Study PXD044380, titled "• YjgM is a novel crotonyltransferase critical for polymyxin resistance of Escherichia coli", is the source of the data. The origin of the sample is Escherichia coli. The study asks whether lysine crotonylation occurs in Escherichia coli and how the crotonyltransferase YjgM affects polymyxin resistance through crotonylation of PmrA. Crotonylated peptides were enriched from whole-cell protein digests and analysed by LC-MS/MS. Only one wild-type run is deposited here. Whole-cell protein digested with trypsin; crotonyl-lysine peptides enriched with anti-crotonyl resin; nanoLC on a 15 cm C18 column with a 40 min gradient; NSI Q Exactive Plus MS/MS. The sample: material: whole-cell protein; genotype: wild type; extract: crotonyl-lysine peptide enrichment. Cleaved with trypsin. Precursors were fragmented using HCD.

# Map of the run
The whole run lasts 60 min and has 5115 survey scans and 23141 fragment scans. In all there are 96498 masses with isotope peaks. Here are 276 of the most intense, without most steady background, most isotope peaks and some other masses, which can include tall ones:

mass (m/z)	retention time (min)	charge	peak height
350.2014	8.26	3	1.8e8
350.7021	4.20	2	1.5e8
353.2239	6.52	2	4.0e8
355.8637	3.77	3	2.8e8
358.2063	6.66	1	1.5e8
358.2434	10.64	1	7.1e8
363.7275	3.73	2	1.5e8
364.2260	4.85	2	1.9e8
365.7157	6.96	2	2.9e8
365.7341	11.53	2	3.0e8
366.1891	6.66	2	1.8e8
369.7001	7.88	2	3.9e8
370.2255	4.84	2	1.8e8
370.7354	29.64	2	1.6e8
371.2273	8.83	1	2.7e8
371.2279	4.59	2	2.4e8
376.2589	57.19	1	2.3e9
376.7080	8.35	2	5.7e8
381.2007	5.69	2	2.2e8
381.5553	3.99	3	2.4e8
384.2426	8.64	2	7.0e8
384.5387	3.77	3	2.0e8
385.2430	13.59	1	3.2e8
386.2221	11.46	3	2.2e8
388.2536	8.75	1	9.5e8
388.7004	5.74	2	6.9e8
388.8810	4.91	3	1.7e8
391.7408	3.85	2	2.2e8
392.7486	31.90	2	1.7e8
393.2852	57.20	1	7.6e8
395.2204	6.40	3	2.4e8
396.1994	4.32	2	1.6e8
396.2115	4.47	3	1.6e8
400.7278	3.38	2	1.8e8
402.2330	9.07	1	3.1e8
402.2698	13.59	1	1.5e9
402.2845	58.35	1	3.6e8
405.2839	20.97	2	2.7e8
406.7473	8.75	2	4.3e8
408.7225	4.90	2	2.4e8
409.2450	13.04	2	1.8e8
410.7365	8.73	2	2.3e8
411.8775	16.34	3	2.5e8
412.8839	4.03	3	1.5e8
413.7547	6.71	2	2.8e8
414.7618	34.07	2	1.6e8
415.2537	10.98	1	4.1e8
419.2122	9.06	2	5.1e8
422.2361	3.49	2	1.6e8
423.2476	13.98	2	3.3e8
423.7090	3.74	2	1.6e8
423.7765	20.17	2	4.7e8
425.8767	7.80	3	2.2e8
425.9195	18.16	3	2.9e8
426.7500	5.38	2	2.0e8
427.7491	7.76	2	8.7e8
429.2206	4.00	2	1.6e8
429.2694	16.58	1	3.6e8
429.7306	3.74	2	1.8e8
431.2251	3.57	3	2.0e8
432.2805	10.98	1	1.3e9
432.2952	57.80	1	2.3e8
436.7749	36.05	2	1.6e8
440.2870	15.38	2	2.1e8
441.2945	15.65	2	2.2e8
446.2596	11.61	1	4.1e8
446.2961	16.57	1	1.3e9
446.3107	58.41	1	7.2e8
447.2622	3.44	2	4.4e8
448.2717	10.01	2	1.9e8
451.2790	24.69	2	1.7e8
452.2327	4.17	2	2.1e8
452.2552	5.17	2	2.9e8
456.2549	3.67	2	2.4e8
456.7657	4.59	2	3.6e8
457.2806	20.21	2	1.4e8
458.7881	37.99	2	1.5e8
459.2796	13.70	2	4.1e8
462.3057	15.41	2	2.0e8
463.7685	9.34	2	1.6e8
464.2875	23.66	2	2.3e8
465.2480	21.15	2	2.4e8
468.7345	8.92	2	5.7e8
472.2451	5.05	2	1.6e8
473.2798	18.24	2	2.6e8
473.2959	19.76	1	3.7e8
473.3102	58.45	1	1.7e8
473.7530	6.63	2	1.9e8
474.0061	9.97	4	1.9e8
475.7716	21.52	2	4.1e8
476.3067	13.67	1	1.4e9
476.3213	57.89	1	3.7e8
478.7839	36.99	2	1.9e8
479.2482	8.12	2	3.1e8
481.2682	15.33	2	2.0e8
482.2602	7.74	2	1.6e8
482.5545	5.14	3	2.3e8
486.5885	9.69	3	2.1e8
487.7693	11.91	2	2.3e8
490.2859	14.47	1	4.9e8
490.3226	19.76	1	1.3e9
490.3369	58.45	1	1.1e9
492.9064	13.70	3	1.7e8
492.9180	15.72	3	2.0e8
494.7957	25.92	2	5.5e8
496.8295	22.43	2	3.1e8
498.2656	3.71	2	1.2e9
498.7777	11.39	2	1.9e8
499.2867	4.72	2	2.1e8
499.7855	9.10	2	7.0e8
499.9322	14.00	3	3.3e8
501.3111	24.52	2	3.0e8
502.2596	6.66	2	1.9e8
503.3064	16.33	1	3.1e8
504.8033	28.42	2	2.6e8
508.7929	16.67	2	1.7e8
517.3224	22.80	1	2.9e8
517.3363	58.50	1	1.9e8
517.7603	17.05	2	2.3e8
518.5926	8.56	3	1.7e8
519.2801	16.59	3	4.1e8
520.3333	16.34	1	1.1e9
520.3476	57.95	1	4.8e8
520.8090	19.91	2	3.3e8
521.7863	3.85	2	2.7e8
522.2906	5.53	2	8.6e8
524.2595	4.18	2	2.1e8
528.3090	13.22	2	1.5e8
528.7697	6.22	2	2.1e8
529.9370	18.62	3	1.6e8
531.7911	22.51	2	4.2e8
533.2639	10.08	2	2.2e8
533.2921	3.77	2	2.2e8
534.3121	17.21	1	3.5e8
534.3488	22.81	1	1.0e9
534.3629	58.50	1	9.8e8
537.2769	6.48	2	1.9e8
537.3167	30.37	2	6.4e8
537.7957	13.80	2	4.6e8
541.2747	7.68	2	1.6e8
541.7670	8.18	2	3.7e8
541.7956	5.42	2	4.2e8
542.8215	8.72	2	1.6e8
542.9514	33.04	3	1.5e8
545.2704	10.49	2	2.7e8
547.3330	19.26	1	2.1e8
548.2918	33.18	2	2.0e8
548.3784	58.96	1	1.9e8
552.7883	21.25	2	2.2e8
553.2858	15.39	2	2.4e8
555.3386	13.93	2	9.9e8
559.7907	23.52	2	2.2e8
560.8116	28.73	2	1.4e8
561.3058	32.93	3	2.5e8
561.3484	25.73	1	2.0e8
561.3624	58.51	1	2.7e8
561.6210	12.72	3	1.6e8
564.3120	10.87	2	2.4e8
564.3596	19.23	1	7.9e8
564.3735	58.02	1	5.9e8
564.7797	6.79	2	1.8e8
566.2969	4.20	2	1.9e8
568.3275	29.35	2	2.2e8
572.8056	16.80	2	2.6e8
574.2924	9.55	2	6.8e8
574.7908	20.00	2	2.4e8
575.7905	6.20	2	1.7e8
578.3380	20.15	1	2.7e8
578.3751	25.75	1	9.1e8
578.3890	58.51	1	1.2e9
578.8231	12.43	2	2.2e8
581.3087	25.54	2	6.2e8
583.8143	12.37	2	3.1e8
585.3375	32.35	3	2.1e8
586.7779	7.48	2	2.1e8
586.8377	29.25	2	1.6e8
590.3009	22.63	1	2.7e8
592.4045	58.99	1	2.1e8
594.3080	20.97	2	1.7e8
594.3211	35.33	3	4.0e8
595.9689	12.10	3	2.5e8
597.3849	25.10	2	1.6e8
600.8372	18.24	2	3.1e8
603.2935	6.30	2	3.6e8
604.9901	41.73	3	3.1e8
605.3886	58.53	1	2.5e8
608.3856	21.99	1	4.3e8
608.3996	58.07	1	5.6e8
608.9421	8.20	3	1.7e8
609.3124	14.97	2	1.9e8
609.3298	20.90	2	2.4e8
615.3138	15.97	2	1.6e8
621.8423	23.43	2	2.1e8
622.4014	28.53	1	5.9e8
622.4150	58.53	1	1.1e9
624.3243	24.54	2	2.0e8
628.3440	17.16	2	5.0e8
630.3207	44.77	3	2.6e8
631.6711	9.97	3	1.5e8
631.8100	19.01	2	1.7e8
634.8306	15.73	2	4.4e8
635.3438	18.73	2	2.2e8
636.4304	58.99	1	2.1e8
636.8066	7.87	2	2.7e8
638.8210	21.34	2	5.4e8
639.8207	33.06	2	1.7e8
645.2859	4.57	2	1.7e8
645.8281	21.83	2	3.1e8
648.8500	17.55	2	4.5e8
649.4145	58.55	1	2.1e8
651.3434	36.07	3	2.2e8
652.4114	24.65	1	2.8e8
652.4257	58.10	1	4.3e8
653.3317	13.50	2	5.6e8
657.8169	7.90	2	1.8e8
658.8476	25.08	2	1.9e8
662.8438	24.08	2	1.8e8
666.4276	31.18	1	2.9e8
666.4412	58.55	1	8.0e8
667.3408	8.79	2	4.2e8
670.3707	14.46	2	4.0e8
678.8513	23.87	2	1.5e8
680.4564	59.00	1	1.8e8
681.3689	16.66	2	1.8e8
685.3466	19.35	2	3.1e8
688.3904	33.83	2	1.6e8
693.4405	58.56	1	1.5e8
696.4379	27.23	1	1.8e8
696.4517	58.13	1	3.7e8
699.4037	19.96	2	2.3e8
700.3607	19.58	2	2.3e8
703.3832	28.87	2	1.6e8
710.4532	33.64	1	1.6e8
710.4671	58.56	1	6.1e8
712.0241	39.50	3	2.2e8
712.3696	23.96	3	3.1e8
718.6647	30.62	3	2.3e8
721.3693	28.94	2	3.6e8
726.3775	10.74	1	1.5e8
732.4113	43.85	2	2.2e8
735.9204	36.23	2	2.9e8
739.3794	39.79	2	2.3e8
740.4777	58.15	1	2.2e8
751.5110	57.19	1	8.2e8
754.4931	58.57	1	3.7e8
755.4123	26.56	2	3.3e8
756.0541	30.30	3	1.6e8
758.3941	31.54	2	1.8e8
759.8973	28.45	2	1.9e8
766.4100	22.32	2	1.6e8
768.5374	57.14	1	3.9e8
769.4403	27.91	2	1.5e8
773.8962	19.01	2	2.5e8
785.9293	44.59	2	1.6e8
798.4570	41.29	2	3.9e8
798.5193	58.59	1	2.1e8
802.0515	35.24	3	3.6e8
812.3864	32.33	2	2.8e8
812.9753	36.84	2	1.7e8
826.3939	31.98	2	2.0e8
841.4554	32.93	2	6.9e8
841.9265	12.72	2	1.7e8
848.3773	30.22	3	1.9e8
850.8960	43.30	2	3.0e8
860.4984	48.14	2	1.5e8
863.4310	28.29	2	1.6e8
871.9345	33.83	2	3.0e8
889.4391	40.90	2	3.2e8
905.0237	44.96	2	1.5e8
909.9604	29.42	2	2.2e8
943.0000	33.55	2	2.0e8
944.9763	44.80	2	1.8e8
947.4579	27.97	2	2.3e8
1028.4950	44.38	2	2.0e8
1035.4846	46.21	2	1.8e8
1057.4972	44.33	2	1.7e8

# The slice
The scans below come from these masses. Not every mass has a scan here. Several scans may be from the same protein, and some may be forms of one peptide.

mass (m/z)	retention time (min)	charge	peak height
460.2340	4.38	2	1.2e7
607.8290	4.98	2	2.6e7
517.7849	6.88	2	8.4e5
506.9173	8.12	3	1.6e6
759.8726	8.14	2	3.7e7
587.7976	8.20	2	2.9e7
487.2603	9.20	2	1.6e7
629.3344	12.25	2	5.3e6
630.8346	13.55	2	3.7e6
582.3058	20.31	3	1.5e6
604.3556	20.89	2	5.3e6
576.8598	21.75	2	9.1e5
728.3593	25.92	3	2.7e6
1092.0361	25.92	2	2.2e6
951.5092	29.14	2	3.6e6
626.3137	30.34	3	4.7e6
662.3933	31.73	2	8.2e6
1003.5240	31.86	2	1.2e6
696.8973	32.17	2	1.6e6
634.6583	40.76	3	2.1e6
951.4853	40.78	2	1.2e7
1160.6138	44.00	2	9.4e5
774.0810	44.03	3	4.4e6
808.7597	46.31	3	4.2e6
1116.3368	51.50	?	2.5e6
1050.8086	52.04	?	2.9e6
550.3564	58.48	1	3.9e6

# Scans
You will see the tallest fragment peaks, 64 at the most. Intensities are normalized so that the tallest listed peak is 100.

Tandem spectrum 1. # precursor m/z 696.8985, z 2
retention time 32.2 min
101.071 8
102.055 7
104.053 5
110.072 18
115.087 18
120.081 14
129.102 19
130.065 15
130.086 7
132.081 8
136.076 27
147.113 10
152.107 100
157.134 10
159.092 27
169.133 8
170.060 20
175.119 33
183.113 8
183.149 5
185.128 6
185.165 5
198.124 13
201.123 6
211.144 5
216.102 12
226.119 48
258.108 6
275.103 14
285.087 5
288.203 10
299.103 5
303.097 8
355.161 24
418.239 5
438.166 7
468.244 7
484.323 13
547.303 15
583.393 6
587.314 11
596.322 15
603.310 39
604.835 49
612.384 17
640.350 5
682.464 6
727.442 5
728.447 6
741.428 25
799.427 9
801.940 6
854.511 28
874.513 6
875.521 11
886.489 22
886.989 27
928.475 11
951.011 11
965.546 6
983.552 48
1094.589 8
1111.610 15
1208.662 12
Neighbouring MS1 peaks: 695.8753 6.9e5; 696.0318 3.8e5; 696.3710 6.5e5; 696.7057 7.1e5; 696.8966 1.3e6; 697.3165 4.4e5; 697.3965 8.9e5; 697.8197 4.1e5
Peptide call: LAPQELEQK(cr)LR
Probability: 99%
Close rivals: nothing close
From: Probable ATP-binding protein YheS (yheS, P63390)
Peaks accounted for: 101.07 [imm. Q], 102.06 [imm. E], 157.13 [a2], 175.12 [y1], 185.13 [b2], 288.20 [y2], 355.16 [int. PQE], 468.24 [int. PQEL], 484.32 [y3], 547.30 [y8-H2O++], 596.32 [y9-NH3++], 604.84 [y9++], 612.38 [y4], 640.35 [y10++], 741.43 [y5], 854.51 [y6], 965.55 [y7-H2O], 983.55 [y7], 1094.59 [y8-NH3], 1111.61 [y8], 1208.66 [y9]

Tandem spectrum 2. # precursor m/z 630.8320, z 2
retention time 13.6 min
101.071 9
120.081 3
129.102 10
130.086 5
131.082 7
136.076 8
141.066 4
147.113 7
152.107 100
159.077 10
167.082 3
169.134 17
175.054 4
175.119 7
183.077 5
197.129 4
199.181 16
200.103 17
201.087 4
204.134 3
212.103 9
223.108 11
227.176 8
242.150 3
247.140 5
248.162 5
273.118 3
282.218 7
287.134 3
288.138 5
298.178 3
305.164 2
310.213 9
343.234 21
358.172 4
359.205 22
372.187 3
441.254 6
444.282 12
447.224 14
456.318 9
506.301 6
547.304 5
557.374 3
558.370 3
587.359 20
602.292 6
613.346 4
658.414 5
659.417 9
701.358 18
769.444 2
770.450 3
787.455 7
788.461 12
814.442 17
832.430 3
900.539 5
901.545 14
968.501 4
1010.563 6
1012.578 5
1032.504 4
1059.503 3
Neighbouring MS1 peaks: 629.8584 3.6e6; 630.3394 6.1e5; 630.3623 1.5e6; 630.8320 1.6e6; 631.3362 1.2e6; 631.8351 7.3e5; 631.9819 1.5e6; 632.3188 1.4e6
Peptide call: SYK(cr)IVQDPSR
Probability: 99%
Close rivals: nothing close
From: Endolytic peptidoglycan transglycosylase RlpA (rlpA, Q8XBQ1)
Peaks accounted for: 101.07 [imm. Q], 136.08 [imm. Y], 175.12 [y1], 223.11 [a2], 359.21 [y3], 447.22 [b3], 602.29 [y5], 701.36 [y6], 814.44 [y7], 1010.56 [y8]

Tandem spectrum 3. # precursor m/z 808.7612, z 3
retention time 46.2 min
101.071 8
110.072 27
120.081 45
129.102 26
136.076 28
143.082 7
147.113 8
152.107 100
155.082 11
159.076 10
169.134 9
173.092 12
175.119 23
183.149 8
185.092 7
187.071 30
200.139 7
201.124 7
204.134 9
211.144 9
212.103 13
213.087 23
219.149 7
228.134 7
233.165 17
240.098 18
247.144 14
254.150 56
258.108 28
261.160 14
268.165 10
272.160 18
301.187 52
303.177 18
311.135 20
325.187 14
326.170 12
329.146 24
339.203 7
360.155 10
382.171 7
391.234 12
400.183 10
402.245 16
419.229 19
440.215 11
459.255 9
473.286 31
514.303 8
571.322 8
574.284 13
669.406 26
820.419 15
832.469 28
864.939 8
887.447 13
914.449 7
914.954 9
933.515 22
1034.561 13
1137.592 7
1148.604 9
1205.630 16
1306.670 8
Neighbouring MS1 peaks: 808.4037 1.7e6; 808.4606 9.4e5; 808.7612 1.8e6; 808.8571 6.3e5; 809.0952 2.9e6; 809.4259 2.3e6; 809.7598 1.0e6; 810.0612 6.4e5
Peptide call: ATVFIFPDLNTGNTTYK(cr)AVQR
Probability: 90%
Close rivals: nothing close
From: Phosphate acetyltransferase (pta, P0A9M8)
Peaks accounted for: 101.07 [imm. Q], 120.08 [imm. F], 136.08 [imm. Y], 155.08 [b2-H2O], 173.09 [b2], 175.12 [y1], 254.15 [b3-H2O], 272.16 [b3], 303.18 [y2], 326.17 [int. PDL], 360.16 [int. FPD], 391.23 [a4], 402.25 [y3], 419.23 [b4], 440.22 [int. PDLN], 473.29 [y4], 514.30 [b5-H2O], 669.41 [y5], 832.47 [y6], 864.94 [y15-NH3++], 933.52 [y7], 1034.56 [y8], 1148.60 [y9], 1205.63 [y10], 1306.67 [y11]

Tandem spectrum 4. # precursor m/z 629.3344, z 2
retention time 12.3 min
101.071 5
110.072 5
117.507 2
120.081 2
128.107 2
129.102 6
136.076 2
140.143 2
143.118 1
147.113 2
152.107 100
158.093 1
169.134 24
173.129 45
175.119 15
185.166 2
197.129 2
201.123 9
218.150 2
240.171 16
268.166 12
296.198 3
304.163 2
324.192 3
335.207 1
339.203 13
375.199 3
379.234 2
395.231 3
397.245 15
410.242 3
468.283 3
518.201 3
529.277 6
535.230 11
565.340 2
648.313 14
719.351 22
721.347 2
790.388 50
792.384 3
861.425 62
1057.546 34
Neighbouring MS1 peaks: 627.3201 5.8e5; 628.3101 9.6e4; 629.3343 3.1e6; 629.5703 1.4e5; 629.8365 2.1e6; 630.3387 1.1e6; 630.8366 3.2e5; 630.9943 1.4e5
Peptide call: TVK(cr)AAAIC(cam)AER
Probability: 99%
Close rivals: nothing close
From: Phosphate acetyltransferase (pta, P0A9M8)
Peaks accounted for: 158.09 [y1-NH3], 173.13 [a2], 175.12 [y1], 201.12 [b2], 240.17 [int. K(cr)A-CO], 268.17 [int. K(cr)A], 296.20 [int. VK(cr)], 304.16 [y2], 339.20 [int. K(cr)AA], 375.20 [y3], 379.23 [b3-H2O], 397.25 [b3], 410.24 [int. K(cr)AAA], 468.28 [b4], 518.20 [y4-NH3], 529.28 [y9++], 535.23 [y4], 648.31 [y5], 719.35 [y6], 790.39 [y7], 861.43 [y8], 1057.55 [y9]

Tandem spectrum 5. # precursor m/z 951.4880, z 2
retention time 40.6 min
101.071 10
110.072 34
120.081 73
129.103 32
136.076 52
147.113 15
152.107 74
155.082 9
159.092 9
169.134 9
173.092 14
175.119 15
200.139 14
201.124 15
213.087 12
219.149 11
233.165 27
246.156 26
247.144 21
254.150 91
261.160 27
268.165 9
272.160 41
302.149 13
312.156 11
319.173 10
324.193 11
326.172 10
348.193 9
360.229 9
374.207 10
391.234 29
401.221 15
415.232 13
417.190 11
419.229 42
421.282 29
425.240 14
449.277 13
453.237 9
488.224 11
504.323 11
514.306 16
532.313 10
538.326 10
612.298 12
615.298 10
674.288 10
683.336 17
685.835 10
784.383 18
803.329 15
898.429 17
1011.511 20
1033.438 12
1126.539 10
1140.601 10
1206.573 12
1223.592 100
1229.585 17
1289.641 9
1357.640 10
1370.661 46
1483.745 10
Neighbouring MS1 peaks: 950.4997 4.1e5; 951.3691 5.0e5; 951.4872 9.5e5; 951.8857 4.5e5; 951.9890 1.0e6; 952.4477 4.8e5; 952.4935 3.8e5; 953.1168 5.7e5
Against scan 3, the neutral mass is about 522.30 Da lighter. The peaks in common include that scan's b2, b3 and b4. Moved by the same mass: that scan's y10 to 683.34 (y6 here), y11 to 784.38 (y7 here).
Peptide call: ATVFIFPDLNTGNTTYK
Probability: 99%
Close rivals: nothing close
From: Phosphate acetyltransferase (pta, P0A9M8)
Peaks accounted for: 120.08 [imm. F], 129.10 [y1-H2O], 136.08 [imm. Y], 147.11 [y1], 155.08 [b2-H2O], 173.09 [b2], 201.12 [int. TV], 213.09 [int. PD], 219.15 [int. VF-CO], 233.17 [int. FI-CO], 247.14 [int. VF], 254.15 [b3-H2O], 261.16 [int. FI], 272.16 [b3], 326.17 [int. PDL], 348.19 [int. TVF], 360.23 [int. VFI], 391.23 [a4], 401.22 [b4-H2O], 419.23 [b4], 514.31 [b5-H2O], 532.31 [b5], 612.30 [y11++], 683.34 [y6], 685.84 [y12++], 784.38 [y7], 898.43 [y8], 1011.51 [y9], 1126.54 [y10], 1206.57 [y11-NH3], 1223.59 [y11], 1370.66 [y12], 1483.75 [y13]

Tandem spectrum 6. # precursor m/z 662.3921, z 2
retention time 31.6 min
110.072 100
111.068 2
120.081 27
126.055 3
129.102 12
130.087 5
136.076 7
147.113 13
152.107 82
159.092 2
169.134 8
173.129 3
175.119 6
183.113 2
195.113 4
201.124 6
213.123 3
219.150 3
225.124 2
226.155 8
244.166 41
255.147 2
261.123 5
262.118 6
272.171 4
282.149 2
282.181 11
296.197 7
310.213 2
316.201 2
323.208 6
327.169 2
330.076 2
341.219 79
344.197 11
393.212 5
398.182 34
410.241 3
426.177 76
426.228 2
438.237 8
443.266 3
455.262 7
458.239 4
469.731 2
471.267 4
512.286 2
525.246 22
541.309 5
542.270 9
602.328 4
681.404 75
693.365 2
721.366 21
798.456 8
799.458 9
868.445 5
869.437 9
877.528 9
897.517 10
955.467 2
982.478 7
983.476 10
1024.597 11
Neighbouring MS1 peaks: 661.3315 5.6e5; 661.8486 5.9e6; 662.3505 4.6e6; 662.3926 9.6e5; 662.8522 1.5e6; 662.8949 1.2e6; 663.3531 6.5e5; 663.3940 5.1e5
Peptide call: LSVFK(cr)PIAQPR
Probability: 99%
Close rivals: nothing close
From: Phosphate acetyltransferase (pta, P0A9M8)
Peaks accounted for: 120.08 [imm. F], 173.13 [a2], 175.12 [y1], 183.11 [b2-H2O], 201.12 [b2], 255.15 [y2-NH3], 272.17 [y2], 282.18 [b3-H2O], 471.27 [y4], 681.40 [y6], 877.53 [y7], 1024.60 [y8]

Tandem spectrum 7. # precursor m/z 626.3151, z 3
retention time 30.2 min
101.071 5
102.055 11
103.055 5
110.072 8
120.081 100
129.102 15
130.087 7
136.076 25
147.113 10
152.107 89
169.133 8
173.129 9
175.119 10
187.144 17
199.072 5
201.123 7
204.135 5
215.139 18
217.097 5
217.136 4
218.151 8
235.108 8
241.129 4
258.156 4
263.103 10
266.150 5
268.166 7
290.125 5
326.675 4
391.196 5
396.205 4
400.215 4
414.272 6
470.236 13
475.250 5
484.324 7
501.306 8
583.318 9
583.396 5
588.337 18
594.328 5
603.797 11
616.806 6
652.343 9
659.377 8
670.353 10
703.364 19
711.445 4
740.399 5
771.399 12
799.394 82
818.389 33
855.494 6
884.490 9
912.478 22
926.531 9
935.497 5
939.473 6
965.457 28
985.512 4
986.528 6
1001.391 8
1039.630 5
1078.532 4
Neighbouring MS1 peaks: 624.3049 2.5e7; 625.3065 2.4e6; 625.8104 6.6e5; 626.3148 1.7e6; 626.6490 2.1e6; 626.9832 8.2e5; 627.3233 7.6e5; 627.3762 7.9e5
Peptide call: TRPDLSEIFDDSSK(cr)AK
Probability: 99%
Close rivals: nothing close
From: Phosphate acetyltransferase (pta, P0A9M8)
Peaks accounted for: 102.06 [imm. E], 120.08 [imm. F], 129.10 [y1-H2O], 130.09 [y1-NH3], 147.11 [y1], 201.12 [y2-NH3], 218.15 [y2], 235.11 [int. FD-CO], 241.13 [b2-NH3], 258.16 [b2], 263.10 [int. FD], 268.17 [int. K(cr)A], 326.68 [b6-H2O++], 391.20 [b7-H2O++], 414.27 [y3], 470.24 [b4], 501.31 [y4], 583.32 [b5], 588.34 [y5], 652.34 [b6-H2O], 670.35 [b6], 703.36 [y6], 771.40 [a7], 799.39 [b7], 818.39 [y7], 884.49 [a8], 912.48 [b8], 965.46 [y8]

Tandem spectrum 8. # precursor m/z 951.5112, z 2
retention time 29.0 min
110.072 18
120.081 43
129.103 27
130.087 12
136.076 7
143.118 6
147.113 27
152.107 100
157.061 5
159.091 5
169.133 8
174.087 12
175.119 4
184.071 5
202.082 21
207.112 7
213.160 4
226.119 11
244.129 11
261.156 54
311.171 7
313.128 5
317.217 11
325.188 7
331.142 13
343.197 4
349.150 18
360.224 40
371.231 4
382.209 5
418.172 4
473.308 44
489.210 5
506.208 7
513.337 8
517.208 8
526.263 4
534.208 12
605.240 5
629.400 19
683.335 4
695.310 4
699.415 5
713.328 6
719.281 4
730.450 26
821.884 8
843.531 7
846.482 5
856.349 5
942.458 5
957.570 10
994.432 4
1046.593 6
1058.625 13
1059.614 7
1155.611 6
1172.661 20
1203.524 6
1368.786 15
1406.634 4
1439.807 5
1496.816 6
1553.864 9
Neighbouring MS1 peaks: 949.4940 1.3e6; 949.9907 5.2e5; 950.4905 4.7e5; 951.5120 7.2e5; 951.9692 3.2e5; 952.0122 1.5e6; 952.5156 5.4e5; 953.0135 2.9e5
Peptide call: NSFGGAK(cr)NTNITGVIVNK
Probability: 99%
Close rivals: nothing close
From: Phosphate acetyltransferase (pta, P0A9M8)
Peaks accounted for: 120.08 [imm. F], 129.10 [y1-H2O], 130.09 [y1-NH3], 147.11 [y1], 174.09 [a2], 184.07 [b2-H2O], 202.08 [b2], 213.16 [int. VI], 244.13 [y2-NH3], 261.16 [y2], 311.17 [int. K(cr)N], 325.19 [int. GAK(cr)], 331.14 [b3-H2O], 343.20 [y3-NH3], 349.15 [b3], 360.22 [y3], 371.23 [int. ITGV], 382.21 [int. AK(cr)N], 473.31 [y4], 517.21 [b6-NH3], 526.26 [int. K(cr)NTN], 629.40 [y6], 713.33 [b7-NH3], 730.45 [y7], 843.53 [y8], 957.57 [y9], 1058.63 [y10], 1172.66 [y11], 1368.79 [y12], 1553.86 [y15]

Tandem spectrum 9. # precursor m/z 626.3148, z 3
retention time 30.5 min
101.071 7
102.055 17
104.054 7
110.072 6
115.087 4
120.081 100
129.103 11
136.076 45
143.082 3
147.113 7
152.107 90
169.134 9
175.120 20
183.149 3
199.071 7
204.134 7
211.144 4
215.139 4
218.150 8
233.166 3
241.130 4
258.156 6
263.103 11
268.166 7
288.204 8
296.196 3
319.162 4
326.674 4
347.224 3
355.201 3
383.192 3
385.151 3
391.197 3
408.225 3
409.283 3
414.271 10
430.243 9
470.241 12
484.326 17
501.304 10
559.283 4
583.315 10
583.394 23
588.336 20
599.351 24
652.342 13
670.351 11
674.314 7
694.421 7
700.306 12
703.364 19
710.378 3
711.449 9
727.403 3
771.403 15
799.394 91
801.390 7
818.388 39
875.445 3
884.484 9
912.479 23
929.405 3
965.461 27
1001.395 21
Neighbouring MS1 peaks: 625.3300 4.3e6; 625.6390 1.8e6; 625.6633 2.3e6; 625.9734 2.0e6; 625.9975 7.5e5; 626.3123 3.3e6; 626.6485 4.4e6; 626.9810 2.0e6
Same precursor as scan 7 and at about the same time. Shared peaks include that scan's y1, y2, y3, y4, y5, y6, y7 and y8.
Peptide call: TRPDLSEIFDDSSK(cr)AK
Probability: 99%
Close rivals: nothing close
From: Phosphate acetyltransferase (pta, P0A9M8)
Peaks accounted for: 102.06 [imm. E], 120.08 [imm. F], 129.10 [y1-H2O], 147.11 [y1], 218.15 [y2], 241.13 [b2-NH3], 258.16 [b2], 263.10 [int. FD], 268.17 [int. K(cr)A], 326.67 [b6-H2O++], 355.20 [int. SK(cr)A], 391.20 [b7-H2O++], 414.27 [y3], 470.24 [b4], 501.30 [y4], 583.32 [b5], 588.34 [y5], 652.34 [b6-H2O], 670.35 [b6], 703.36 [y6], 771.40 [a7], 799.39 [b7], 801.39 [y14-H2O++], 818.39 [y7], 884.48 [a8], 912.48 [b8], 965.46 [y8]

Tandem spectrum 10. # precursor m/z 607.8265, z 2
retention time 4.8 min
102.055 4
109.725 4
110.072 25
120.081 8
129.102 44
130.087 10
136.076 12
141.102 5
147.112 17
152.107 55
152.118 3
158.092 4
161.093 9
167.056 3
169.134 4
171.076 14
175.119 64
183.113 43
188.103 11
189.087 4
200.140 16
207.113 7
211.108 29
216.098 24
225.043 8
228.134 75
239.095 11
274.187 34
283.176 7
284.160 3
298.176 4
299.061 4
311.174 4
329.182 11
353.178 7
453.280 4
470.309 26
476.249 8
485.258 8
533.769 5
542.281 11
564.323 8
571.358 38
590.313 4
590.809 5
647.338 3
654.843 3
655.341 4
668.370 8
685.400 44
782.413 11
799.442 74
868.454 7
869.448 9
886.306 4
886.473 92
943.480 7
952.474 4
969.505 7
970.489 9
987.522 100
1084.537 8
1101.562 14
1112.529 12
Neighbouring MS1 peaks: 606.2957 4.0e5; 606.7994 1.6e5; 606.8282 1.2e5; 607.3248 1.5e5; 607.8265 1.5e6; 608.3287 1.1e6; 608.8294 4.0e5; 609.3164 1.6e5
Peptide call: LNTSNNTK(cr)VR
Probability: 99%
Close rivals: nothing close
From: Endolytic peptidoglycan transglycosylase RlpA (rlpA, Q8XBQ1)
Peaks accounted for: 158.09 [y1-NH3], 161.09 [int. TS-CO], 171.08 [int. TS-H2O], 175.12 [y1], 188.10 [int. NT-CO], 189.09 [int. TS], 200.14 [a2], 211.11 [b2-NH3], 216.10 [int. NT], 228.13 [b2], 274.19 [y2], 298.18 [int. TK(cr)], 311.17 [b3-H2O], 329.18 [b3], 453.28 [y3-NH3], 470.31 [y3], 485.26 [y8-H2O++], 542.28 [y9-H2O++], 571.36 [y4], 668.37 [y5-NH3], 685.40 [y5], 782.41 [y6-NH3], 799.44 [y6], 869.45 [y7-NH3], 886.47 [y7], 969.51 [y8-H2O], 970.49 [y8-NH3], 987.52 [y8], 1084.54 [y9-NH3], 1101.56 [y9]

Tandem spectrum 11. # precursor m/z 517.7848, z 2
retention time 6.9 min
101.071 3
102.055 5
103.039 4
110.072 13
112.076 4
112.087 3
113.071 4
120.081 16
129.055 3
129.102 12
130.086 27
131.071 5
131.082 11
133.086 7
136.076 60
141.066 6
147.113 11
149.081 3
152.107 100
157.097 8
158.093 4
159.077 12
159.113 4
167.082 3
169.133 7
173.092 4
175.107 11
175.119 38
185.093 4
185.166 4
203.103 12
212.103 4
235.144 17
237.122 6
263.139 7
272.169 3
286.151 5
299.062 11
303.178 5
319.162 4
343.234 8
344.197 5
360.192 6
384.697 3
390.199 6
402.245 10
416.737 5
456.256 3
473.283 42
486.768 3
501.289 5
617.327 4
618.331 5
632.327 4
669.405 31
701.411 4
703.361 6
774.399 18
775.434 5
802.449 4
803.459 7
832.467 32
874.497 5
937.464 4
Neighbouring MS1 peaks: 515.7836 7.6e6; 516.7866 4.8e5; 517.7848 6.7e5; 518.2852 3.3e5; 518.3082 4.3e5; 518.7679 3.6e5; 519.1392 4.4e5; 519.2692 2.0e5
Against scan 3, this peptide measures about 1389.71 Da lighter. The peaks in common include scan 3's y1, y2, y3, y4, y5 and y6.
Peptide call: TTYK(cr)AVQR
Probability: 90%
Close rivals: nothing close
From: Phosphate acetyltransferase (pta, P0A9M8)
Peaks accounted for: 101.07 [imm. Q], 112.09 [imm. R-NH3], 136.08 [imm. Y], 158.09 [y1-NH3], 175.11 [a2], 175.12 [y1], 185.09 [b2-H2O], 203.10 [b2], 286.15 [y2-NH3], 303.18 [y2], 402.25 [y3], 416.74 [y6++], 456.26 [y4-NH3], 473.28 [y4], 669.41 [y5], 832.47 [y6]

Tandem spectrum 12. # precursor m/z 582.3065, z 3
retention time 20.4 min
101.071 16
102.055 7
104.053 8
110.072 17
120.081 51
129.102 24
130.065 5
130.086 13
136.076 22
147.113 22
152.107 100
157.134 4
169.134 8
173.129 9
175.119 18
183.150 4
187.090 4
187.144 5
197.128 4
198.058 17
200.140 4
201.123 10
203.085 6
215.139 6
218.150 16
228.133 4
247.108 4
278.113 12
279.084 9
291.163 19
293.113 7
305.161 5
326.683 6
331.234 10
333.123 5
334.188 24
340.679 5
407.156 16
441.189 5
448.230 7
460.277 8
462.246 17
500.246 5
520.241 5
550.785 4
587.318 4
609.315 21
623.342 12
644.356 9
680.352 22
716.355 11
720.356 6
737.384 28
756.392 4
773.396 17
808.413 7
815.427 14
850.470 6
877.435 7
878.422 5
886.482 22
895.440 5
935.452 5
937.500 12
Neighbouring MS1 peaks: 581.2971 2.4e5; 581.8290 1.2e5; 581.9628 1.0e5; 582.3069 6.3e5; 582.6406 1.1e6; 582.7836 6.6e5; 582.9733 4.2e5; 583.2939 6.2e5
Peptide call: K(cr)HQFAQSLNYEIAK
Probability: 99%
Close rivals: nothing close
From: Phosphate acetyltransferase (pta, P0A9M8)
Peaks accounted for: 101.07 [imm. Q], 102.06 [imm. E], 110.07 [imm. H], 120.08 [imm. F], 129.10 [y1-H2O], 130.09 [y1-NH3], 136.08 [imm. Y], 147.11 [y1], 169.13 [a1], 200.14 [y2-H2O], 201.12 [y2-NH3], 218.15 [y2], 228.13 [int. LN], 278.11 [int. NY], 293.11 [int. YE], 305.16 [b4++], 331.23 [y3], 334.19 [b2], 340.68 [b5++], 407.16 [int. NYE], 448.23 [b7++], 460.28 [y4], 462.25 [b3], 520.24 [int. LNYE], 609.32 [b4], 623.34 [y5], 680.35 [b5], 720.36 [y6-NH3], 737.38 [y6], 808.41 [b6], 850.47 [y7], 877.44 [b7-H2O], 878.42 [b7-NH3], 895.44 [b7], 937.50 [y8]

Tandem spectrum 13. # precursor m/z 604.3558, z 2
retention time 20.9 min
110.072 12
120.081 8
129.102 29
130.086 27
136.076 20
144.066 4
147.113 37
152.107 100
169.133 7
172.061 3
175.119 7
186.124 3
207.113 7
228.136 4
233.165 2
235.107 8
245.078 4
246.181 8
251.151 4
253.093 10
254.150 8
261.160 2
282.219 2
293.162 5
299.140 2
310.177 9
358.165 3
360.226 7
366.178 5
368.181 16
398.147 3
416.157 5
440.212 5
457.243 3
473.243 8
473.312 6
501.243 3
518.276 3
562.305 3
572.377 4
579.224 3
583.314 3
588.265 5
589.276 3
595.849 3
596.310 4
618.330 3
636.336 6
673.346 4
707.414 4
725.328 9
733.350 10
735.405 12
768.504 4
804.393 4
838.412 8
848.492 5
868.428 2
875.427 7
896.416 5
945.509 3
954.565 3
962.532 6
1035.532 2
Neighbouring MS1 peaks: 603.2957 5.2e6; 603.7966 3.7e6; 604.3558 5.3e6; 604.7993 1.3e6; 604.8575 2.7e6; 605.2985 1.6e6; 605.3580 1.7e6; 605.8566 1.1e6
Peptide call: no peptide assigned

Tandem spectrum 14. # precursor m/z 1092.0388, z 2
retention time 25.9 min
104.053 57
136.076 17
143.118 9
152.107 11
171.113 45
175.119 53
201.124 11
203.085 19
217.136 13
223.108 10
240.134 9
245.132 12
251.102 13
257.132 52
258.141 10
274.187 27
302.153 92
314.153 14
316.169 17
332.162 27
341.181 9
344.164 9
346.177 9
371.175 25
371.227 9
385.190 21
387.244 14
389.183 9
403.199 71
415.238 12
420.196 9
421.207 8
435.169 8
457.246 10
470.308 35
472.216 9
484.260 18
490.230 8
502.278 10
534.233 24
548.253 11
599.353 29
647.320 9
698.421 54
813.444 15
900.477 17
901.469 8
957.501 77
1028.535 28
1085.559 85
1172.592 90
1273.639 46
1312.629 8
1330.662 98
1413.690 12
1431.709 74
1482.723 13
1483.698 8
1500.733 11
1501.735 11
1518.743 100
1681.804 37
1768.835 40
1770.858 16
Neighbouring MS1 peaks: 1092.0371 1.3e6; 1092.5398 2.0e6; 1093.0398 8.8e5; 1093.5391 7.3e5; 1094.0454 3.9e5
Peptide call: VAMLSYSTGTSGAGSDVEK(cr)VR
Probability: 99%
Close rivals: nothing close
From: Phosphate acetyltransferase (pta, P0A9M8)
Peaks accounted for: 104.05 [imm. M], 136.08 [imm. Y], 143.12 [a2], 171.11 [b2], 175.12 [y1], 201.12 [int. LS], 203.09 [int. AM], 217.14 [int. ML-CO], 223.11 [int. SY-CO], 245.13 [int. ML], 251.10 [int. SY], 274.19 [y2], 302.15 [b3], 314.15 [int. MLS-H2O], 316.17 [int. AML], 332.16 [int. MLS], 387.24 [a4], 403.20 [int. AMLS], 415.24 [b4], 470.31 [y3], 484.26 [b5-H2O], 599.35 [y4], 647.32 [b6-H2O], 698.42 [y5], 813.44 [y6], 900.48 [y7], 957.50 [y8], 1028.54 [y9], 1085.56 [y10], 1172.59 [y11], 1273.64 [y12], 1330.66 [y13], 1413.69 [y14-H2O], 1431.71 [y14], 1500.73 [y15-H2O], 1501.74 [y15-H2O iso1], 1518.74 [y15], 1681.80 [y16], 1768.84 [y17]

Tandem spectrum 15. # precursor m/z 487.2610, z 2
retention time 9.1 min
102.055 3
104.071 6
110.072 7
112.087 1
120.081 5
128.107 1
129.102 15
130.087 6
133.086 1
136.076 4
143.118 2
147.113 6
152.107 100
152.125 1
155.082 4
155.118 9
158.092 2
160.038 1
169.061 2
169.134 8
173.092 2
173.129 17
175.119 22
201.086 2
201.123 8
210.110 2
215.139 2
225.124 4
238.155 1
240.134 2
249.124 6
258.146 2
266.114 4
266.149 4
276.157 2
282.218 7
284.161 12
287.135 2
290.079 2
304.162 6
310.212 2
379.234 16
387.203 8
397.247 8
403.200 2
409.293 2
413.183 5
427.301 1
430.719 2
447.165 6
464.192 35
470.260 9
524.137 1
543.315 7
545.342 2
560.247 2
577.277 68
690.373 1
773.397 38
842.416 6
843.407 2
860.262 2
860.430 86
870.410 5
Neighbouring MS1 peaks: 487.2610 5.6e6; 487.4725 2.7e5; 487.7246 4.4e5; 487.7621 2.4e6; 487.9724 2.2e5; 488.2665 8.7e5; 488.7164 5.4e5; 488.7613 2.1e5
Peptide call: ISK(cr)LC(cam)ER
Probability: 99%
Close rivals: nothing close
From: Phosphate acetyltransferase (pta, P0A9M8)
Peaks accounted for: 102.06 [imm. E], 112.09 [imm. R-NH3], 158.09 [y1-NH3], 173.13 [a2], 175.12 [y1], 201.12 [b2], 266.15 [int. SK(cr)-H2O], 282.22 [int. K(cr)L-CO], 284.16 [int. SK(cr)], 287.14 [y2-NH3], 290.08 [int. C(cam)E], 304.16 [y2], 310.21 [int. K(cr)L], 379.23 [b3-H2O], 387.20 [y5++], 397.25 [b3], 430.72 [y6++], 447.17 [y3-NH3], 464.19 [y3], 560.25 [y4-NH3], 577.28 [y4], 773.40 [y5], 842.42 [y6-H2O], 843.41 [y6-NH3], 860.43 [y6]

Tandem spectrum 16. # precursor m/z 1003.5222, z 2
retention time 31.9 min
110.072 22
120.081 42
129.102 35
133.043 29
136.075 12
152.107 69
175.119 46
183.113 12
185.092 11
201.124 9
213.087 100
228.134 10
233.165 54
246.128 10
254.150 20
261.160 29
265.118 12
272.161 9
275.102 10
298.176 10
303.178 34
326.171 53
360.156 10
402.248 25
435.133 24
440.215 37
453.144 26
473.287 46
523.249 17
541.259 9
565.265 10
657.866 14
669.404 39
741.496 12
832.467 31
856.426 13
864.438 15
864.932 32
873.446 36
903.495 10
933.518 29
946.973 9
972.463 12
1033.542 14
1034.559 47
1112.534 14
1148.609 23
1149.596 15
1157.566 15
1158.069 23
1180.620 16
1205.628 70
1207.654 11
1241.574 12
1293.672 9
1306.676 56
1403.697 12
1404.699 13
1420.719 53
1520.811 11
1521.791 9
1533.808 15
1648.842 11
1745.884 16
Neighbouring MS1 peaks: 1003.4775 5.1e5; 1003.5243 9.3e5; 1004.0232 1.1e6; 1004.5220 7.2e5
Against scan 3, the neutral mass is about 418.23 Da lighter. Recurring here: that scan's y4, y5, y6, y7, y8, y9, y10 and y11.
Peptide call: IFPDLNTGNTTYK(cr)AVQR
Probability: 90%
Close rivals: nothing close
From: Phosphate acetyltransferase (pta, P0A9M8)
Peaks accounted for: 120.08 [imm. F], 136.08 [imm. Y], 175.12 [y1], 185.09 [int. PD-CO], 213.09 [int. PD], 228.13 [int. LN], 233.17 [a2], 261.16 [b2], 265.12 [int. TY], 303.18 [y2], 326.17 [int. PDL], 360.16 [int. FPD], 402.25 [y3], 440.22 [int. PDLN], 473.29 [y4], 541.26 [int. PDLNT], 669.40 [y5], 832.47 [y6], 864.44 [y15-H2O++], 864.93 [y15-NH3++], 873.45 [y15++], 933.52 [y7], 946.97 [y16++], 1034.56 [y8], 1148.61 [y9], 1205.63 [y10], 1306.68 [y11], 1403.70 [y12-NH3], 1404.70 [y12-NH3 iso1], 1420.72 [y12], 1533.81 [y13], 1648.84 [y14], 1745.88 [y15]

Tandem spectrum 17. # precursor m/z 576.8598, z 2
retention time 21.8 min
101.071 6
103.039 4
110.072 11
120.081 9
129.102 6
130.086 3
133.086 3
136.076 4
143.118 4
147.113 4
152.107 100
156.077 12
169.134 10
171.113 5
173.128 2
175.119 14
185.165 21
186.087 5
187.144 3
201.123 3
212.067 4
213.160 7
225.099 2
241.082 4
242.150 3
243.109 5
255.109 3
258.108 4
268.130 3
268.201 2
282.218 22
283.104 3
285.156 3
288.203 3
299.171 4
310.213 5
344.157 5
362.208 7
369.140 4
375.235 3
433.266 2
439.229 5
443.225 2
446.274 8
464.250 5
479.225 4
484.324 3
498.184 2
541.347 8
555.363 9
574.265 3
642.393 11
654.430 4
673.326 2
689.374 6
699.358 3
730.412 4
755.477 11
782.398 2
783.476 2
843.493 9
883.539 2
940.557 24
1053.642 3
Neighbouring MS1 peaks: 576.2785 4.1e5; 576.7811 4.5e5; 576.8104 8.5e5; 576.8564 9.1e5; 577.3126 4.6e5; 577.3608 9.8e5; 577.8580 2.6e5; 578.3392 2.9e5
Peptide call: VLGQLK(cr)ATVR
Probability: 99%
Close rivals: nothing close
From: Aromatic-amino-acid aminotransferase (tyrB, P04693)
Peaks accounted for: 101.07 [imm. Q], 175.12 [y1], 185.17 [a2], 213.16 [b2], 299.17 [int. LGQ], 375.24 [y3], 433.27 [y7-H2O++], 446.27 [y4], 642.39 [y5], 755.48 [y6], 883.54 [y7], 940.56 [y8], 1053.64 [y9]

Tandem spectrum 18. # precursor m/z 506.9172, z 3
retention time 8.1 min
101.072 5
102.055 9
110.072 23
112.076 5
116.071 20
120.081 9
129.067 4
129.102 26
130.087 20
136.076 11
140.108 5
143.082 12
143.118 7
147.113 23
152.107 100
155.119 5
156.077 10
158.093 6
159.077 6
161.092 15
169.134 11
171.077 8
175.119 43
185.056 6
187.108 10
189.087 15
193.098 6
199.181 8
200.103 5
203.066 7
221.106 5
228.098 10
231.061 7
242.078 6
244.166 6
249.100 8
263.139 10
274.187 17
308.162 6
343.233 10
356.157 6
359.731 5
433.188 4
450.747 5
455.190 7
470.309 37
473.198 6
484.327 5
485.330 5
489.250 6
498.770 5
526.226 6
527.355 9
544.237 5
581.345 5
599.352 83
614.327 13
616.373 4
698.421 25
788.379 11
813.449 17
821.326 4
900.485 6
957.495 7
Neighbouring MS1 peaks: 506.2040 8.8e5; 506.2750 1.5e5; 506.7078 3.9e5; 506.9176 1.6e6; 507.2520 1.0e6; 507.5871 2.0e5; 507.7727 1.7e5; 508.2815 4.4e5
Against scan 14, the neutral mass is about 664.33 Da lighter. The peaks in common include scan 14's y1, y2, y3, y4, y5, y6, y7 and y8.
Peptide call: STGTSGAGSDVEK(cr)VR
Probability: 90%
Close rivals: nothing close
From: Phosphate acetyltransferase (pta, P0A9M8)
Peaks accounted for: 102.06 [imm. E], 158.09 [y1-NH3], 161.09 [a2], 171.08 [b2-H2O], 175.12 [y1], 189.09 [b2], 228.10 [b3-H2O], 274.19 [y2], 450.75 [y7++], 470.31 [y3], 473.20 [b6-H2O], 544.24 [b7-H2O], 581.35 [y4-H2O], 599.35 [y4], 698.42 [y5], 813.45 [y6], 821.33 [b10], 900.49 [y7], 957.50 [y8]

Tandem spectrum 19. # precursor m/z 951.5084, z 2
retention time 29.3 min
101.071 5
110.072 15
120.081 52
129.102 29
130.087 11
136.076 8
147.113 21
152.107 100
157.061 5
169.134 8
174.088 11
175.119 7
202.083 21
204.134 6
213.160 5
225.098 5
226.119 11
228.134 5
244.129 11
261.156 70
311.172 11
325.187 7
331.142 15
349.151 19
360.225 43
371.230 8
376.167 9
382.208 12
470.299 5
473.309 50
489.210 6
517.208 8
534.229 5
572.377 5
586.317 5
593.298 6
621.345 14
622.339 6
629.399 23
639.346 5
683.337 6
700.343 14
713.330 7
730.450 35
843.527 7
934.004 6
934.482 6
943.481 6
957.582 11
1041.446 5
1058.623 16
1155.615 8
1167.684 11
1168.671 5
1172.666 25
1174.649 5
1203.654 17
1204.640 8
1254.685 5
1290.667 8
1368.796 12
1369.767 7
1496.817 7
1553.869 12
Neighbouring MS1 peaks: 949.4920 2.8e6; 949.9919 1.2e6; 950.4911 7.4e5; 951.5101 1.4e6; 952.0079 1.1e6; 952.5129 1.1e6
The same precursor as scan 8 and at about the same time. Shared peaks include scan 8's y6, y7, y8, y9, y10, y11, y12 and y15.
Peptide call: NSFGGAK(cr)NTNITGVIVNK
Probability: 99%
Close rivals: nothing close
From: Phosphate acetyltransferase (pta, P0A9M8)
Peaks accounted for: 120.08 [imm. F], 129.10 [y1-H2O], 130.09 [y1-NH3], 147.11 [y1], 174.09 [a2], 202.08 [b2], 213.16 [int. VI], 228.13 [int. NI], 244.13 [y2-NH3], 261.16 [y2], 311.17 [int. K(cr)N], 325.19 [int. GAK(cr)], 331.14 [b3-H2O], 349.15 [b3], 360.23 [y3], 371.23 [int. ITGV], 382.21 [int. AK(cr)N], 473.31 [y4], 517.21 [b6-NH3], 534.23 [b6], 572.38 [y5], 629.40 [y6], 713.33 [b7-NH3], 730.45 [y7], 843.53 [y8], 957.58 [y9], 1058.62 [y10], 1172.67 [y11], 1368.80 [y12], 1553.87 [y15]

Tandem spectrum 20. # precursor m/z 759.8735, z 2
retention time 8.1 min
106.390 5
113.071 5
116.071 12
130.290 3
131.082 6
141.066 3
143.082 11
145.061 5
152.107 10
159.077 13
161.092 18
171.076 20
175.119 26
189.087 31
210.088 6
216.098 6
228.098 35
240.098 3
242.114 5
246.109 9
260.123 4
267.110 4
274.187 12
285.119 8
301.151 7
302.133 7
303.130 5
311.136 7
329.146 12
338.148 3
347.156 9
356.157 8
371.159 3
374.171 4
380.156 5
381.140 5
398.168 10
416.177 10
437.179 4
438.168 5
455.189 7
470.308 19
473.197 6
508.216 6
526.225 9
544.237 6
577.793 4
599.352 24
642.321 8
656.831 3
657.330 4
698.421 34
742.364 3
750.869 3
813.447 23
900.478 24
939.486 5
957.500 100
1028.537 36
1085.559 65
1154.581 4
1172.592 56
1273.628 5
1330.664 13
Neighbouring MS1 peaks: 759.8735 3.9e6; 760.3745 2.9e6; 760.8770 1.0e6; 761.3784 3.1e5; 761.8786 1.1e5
Same neutral mass as scan 18, in a different charge state and at about the same time. Recurring here: that scan's y1, y2, y3, y4, y5, y6, y7 and y8.
Peptide call: STGTSGAGSDVEK(cr)VR
Probability: 90%
Close rivals: nothing close
From: Phosphate acetyltransferase (pta, P0A9M8)
Peaks accounted for: 131.08 [int. TG-CO], 141.07 [int. TG-H2O], 145.06 [int. SG], 159.08 [int. TG], 161.09 [a2], 171.08 [b2-H2O], 175.12 [y1], 189.09 [b2], 216.10 [int. SGA], 228.10 [b3-H2O], 242.11 [int. TGT-H2O], 246.11 [b3], 260.12 [int. TGT], 274.19 [y2], 302.13 [int. SDV], 303.13 [int. GTSG], 329.15 [b4-H2O], 347.16 [b4], 416.18 [b5-H2O], 470.31 [y3], 473.20 [b6-H2O], 544.24 [b7-H2O], 577.79 [y11-H2O++], 599.35 [y4], 656.83 [y13-H2O++], 657.33 [y13-H2O++ iso1], 698.42 [y5], 750.87 [prec-H2O++], 813.45 [y6], 900.48 [y7], 939.49 [y8-H2O], 957.50 [y8], 1028.54 [y9], 1085.56 [y10], 1154.58 [y11-H2O], 1172.59 [y11], 1273.63 [y12], 1330.66 [y13]

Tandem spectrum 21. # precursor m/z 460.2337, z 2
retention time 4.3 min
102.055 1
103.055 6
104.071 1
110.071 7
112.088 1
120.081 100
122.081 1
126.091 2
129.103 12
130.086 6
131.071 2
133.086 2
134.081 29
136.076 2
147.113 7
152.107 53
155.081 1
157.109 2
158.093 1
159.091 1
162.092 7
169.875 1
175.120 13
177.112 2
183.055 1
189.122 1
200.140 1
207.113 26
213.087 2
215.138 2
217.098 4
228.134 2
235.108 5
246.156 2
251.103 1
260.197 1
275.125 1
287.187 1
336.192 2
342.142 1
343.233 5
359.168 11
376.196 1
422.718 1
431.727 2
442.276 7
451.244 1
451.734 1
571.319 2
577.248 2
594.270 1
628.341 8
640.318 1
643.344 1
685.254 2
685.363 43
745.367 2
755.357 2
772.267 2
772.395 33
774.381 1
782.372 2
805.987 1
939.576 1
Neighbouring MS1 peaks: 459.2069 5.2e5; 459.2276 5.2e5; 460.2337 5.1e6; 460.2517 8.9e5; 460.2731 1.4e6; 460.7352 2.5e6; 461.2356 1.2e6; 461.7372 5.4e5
Peptide call: FSGGEK(cr)AR
Probability: 99%
Close rivals: nothing close
From: Probable ATP-binding protein YheS (yheS, P63390)
Peaks accounted for: 102.06 [imm. E], 112.09 [imm. R-NH3], 120.08 [imm. F], 157.11 [y1-H2O], 158.09 [y1-NH3], 175.12 [y1], 207.11 [a2], 217.10 [b2-H2O], 235.11 [b2], 246.16 [y2], 442.28 [y3], 571.32 [y4], 628.34 [y5], 685.36 [y6], 772.40 [y7]

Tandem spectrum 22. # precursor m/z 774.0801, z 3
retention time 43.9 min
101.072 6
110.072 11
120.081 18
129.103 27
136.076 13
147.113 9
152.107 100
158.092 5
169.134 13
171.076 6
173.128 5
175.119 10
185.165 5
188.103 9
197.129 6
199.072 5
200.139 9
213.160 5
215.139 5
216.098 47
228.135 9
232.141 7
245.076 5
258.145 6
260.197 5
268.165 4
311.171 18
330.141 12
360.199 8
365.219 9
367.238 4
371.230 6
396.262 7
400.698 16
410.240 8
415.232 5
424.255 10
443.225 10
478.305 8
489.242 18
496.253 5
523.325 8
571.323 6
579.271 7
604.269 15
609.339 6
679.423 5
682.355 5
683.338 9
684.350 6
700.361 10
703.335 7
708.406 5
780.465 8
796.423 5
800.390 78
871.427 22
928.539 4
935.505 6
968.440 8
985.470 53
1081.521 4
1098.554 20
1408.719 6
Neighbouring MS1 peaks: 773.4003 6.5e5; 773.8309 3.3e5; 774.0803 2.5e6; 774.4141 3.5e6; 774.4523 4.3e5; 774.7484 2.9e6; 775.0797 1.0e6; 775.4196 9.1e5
Peptide call: NTNITGVIVNK(cr)LNAPVDEQGR
Probability: 99%
Close rivals: nothing close
From: Phosphate acetyltransferase (pta, P0A9M8)
Peaks accounted for: 101.07 [imm. Q], 158.09 [y1-NH3], 169.13 [int. PV-CO], 175.12 [y1], 185.17 [int. VI-CO], 188.10 [a2], 197.13 [int. PV], 199.07 [b2-NH3], 200.14 [int. NI-CO], 213.16 [int. VI], 215.14 [int. IT], 216.10 [b2], 228.14 [int. NI], 232.14 [y2], 245.08 [int. DE], 258.15 [int. TGV], 268.17 [int. APV], 311.17 [int. NK(cr)], 330.14 [b3], 360.20 [y3], 371.23 [int. ITGV], 400.70 [y7++], 410.24 [int. VNK(cr)], 415.23 [a4], 424.26 [int. NK(cr)L], 443.23 [b4], 489.24 [y4], 523.33 [int. IVNK(cr)], 604.27 [y5], 682.36 [b7-H2O], 683.34 [b7-NH3], 700.36 [b7], 703.34 [y6], 796.42 [b8-NH3], 800.39 [y7], 871.43 [y8], 968.44 [y9-NH3], 985.47 [y9], 1081.52 [y10-NH3], 1098.55 [y10], 1408.72 [y12]

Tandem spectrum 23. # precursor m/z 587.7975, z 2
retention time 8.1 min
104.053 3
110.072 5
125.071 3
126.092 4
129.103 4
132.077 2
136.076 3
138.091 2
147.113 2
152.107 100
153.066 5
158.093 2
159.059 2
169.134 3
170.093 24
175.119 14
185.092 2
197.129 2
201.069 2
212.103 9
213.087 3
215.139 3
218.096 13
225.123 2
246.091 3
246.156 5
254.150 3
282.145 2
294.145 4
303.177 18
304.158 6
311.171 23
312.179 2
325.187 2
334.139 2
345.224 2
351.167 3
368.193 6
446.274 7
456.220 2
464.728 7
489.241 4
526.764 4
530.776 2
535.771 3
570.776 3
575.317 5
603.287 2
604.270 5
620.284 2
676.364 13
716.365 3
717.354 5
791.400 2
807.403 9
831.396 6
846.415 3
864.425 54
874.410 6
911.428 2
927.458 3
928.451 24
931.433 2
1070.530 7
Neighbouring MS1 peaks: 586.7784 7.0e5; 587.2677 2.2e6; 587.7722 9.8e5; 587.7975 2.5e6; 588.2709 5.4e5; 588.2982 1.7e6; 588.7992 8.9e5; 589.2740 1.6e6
Peptide call: NK(cr)GMTETVAR
Probability: 99%
Close rivals: nothing close
From: Phosphate acetyltransferase (pta, P0A9M8)
Peaks accounted for: 104.05 [imm. M], 158.09 [y1-NH3], 175.12 [y1], 246.16 [y2], 294.15 [b2-NH3], 311.17 [b2], 345.22 [y3], 351.17 [b3-NH3], 368.19 [b3], 446.27 [y4], 456.22 [b8-H2O++], 530.78 [y9++], 575.32 [y5], 676.36 [y6], 807.40 [y7], 846.42 [y8-H2O], 864.43 [y8], 911.43 [b8-H2O]

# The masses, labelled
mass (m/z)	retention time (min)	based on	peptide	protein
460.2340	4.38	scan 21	FSGGEK(cr)AR	yheS
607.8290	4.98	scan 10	LNTSNNTK(cr)VR	rlpA
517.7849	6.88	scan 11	TTYK(cr)AVQR	pta
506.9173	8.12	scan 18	STGTSGAGSDVEK(cr)VR	pta
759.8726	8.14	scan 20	STGTSGAGSDVEK(cr)VR	pta
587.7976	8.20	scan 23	NK(cr)GMTETVAR	pta
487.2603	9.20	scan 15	ISK(cr)LC(cam)ER	pta
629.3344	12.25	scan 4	TVK(cr)AAAIC(cam)AER	pta
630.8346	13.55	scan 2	SYK(cr)IVQDPSR	rlpA
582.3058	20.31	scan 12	K(cr)HQFAQSLNYEIAK	pta
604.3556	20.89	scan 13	unassigned	-
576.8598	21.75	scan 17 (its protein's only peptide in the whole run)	VLGQLK(cr)ATVR	tyrB (rests on one peptide)
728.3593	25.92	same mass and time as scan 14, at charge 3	VAMLSYSTGTSGAGSDVEK(cr)VR	pta
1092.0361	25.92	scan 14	VAMLSYSTGTSGAGSDVEK(cr)VR	pta
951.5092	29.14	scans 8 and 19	NSFGGAK(cr)NTNITGVIVNK	pta
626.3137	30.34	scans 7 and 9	TRPDLSEIFDDSSK(cr)AK	pta
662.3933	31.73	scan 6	LSVFK(cr)PIAQPR	pta
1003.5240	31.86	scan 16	IFPDLNTGNTTYK(cr)AVQR	pta
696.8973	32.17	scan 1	LAPQELEQK(cr)LR	yheS
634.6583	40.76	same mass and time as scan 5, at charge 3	ATVFIFPDLNTGNTTYK	pta
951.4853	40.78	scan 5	ATVFIFPDLNTGNTTYK	pta
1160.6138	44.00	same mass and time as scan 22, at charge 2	NTNITGVIVNK(cr)LNAPVDEQGR	pta
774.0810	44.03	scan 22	NTNITGVIVNK(cr)LNAPVDEQGR	pta
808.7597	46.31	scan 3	ATVFIFPDLNTGNTTYK(cr)AVQR	pta
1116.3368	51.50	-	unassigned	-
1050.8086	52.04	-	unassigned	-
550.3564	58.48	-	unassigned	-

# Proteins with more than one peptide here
- Scans 1 and 21: 2 peptides of Probable ATP-binding protein YheS (yheS, P63390). These scans cover residues 401-411 and 431-438 of its 637 residues.
- Scans 2 and 10: 2 peptides of Endolytic peptidoglycan transglycosylase RlpA (rlpA, Q8XBQ1). These scans cover residues 67-76 and 156-165 of its 362 residues.
- Scans 3, 4, 5, 6, 7, 8, 9, 11, 12, 14, 15, 16, 18, 19, 20, 22 and 23: 14 peptides of Phosphate acetyltransferase (pta, P0A9M8). These scans cover residues 34-44, 115-128, 157-200, 315-321, 417-427, 478-487, 586-606 and 649-669 of its 714 residues.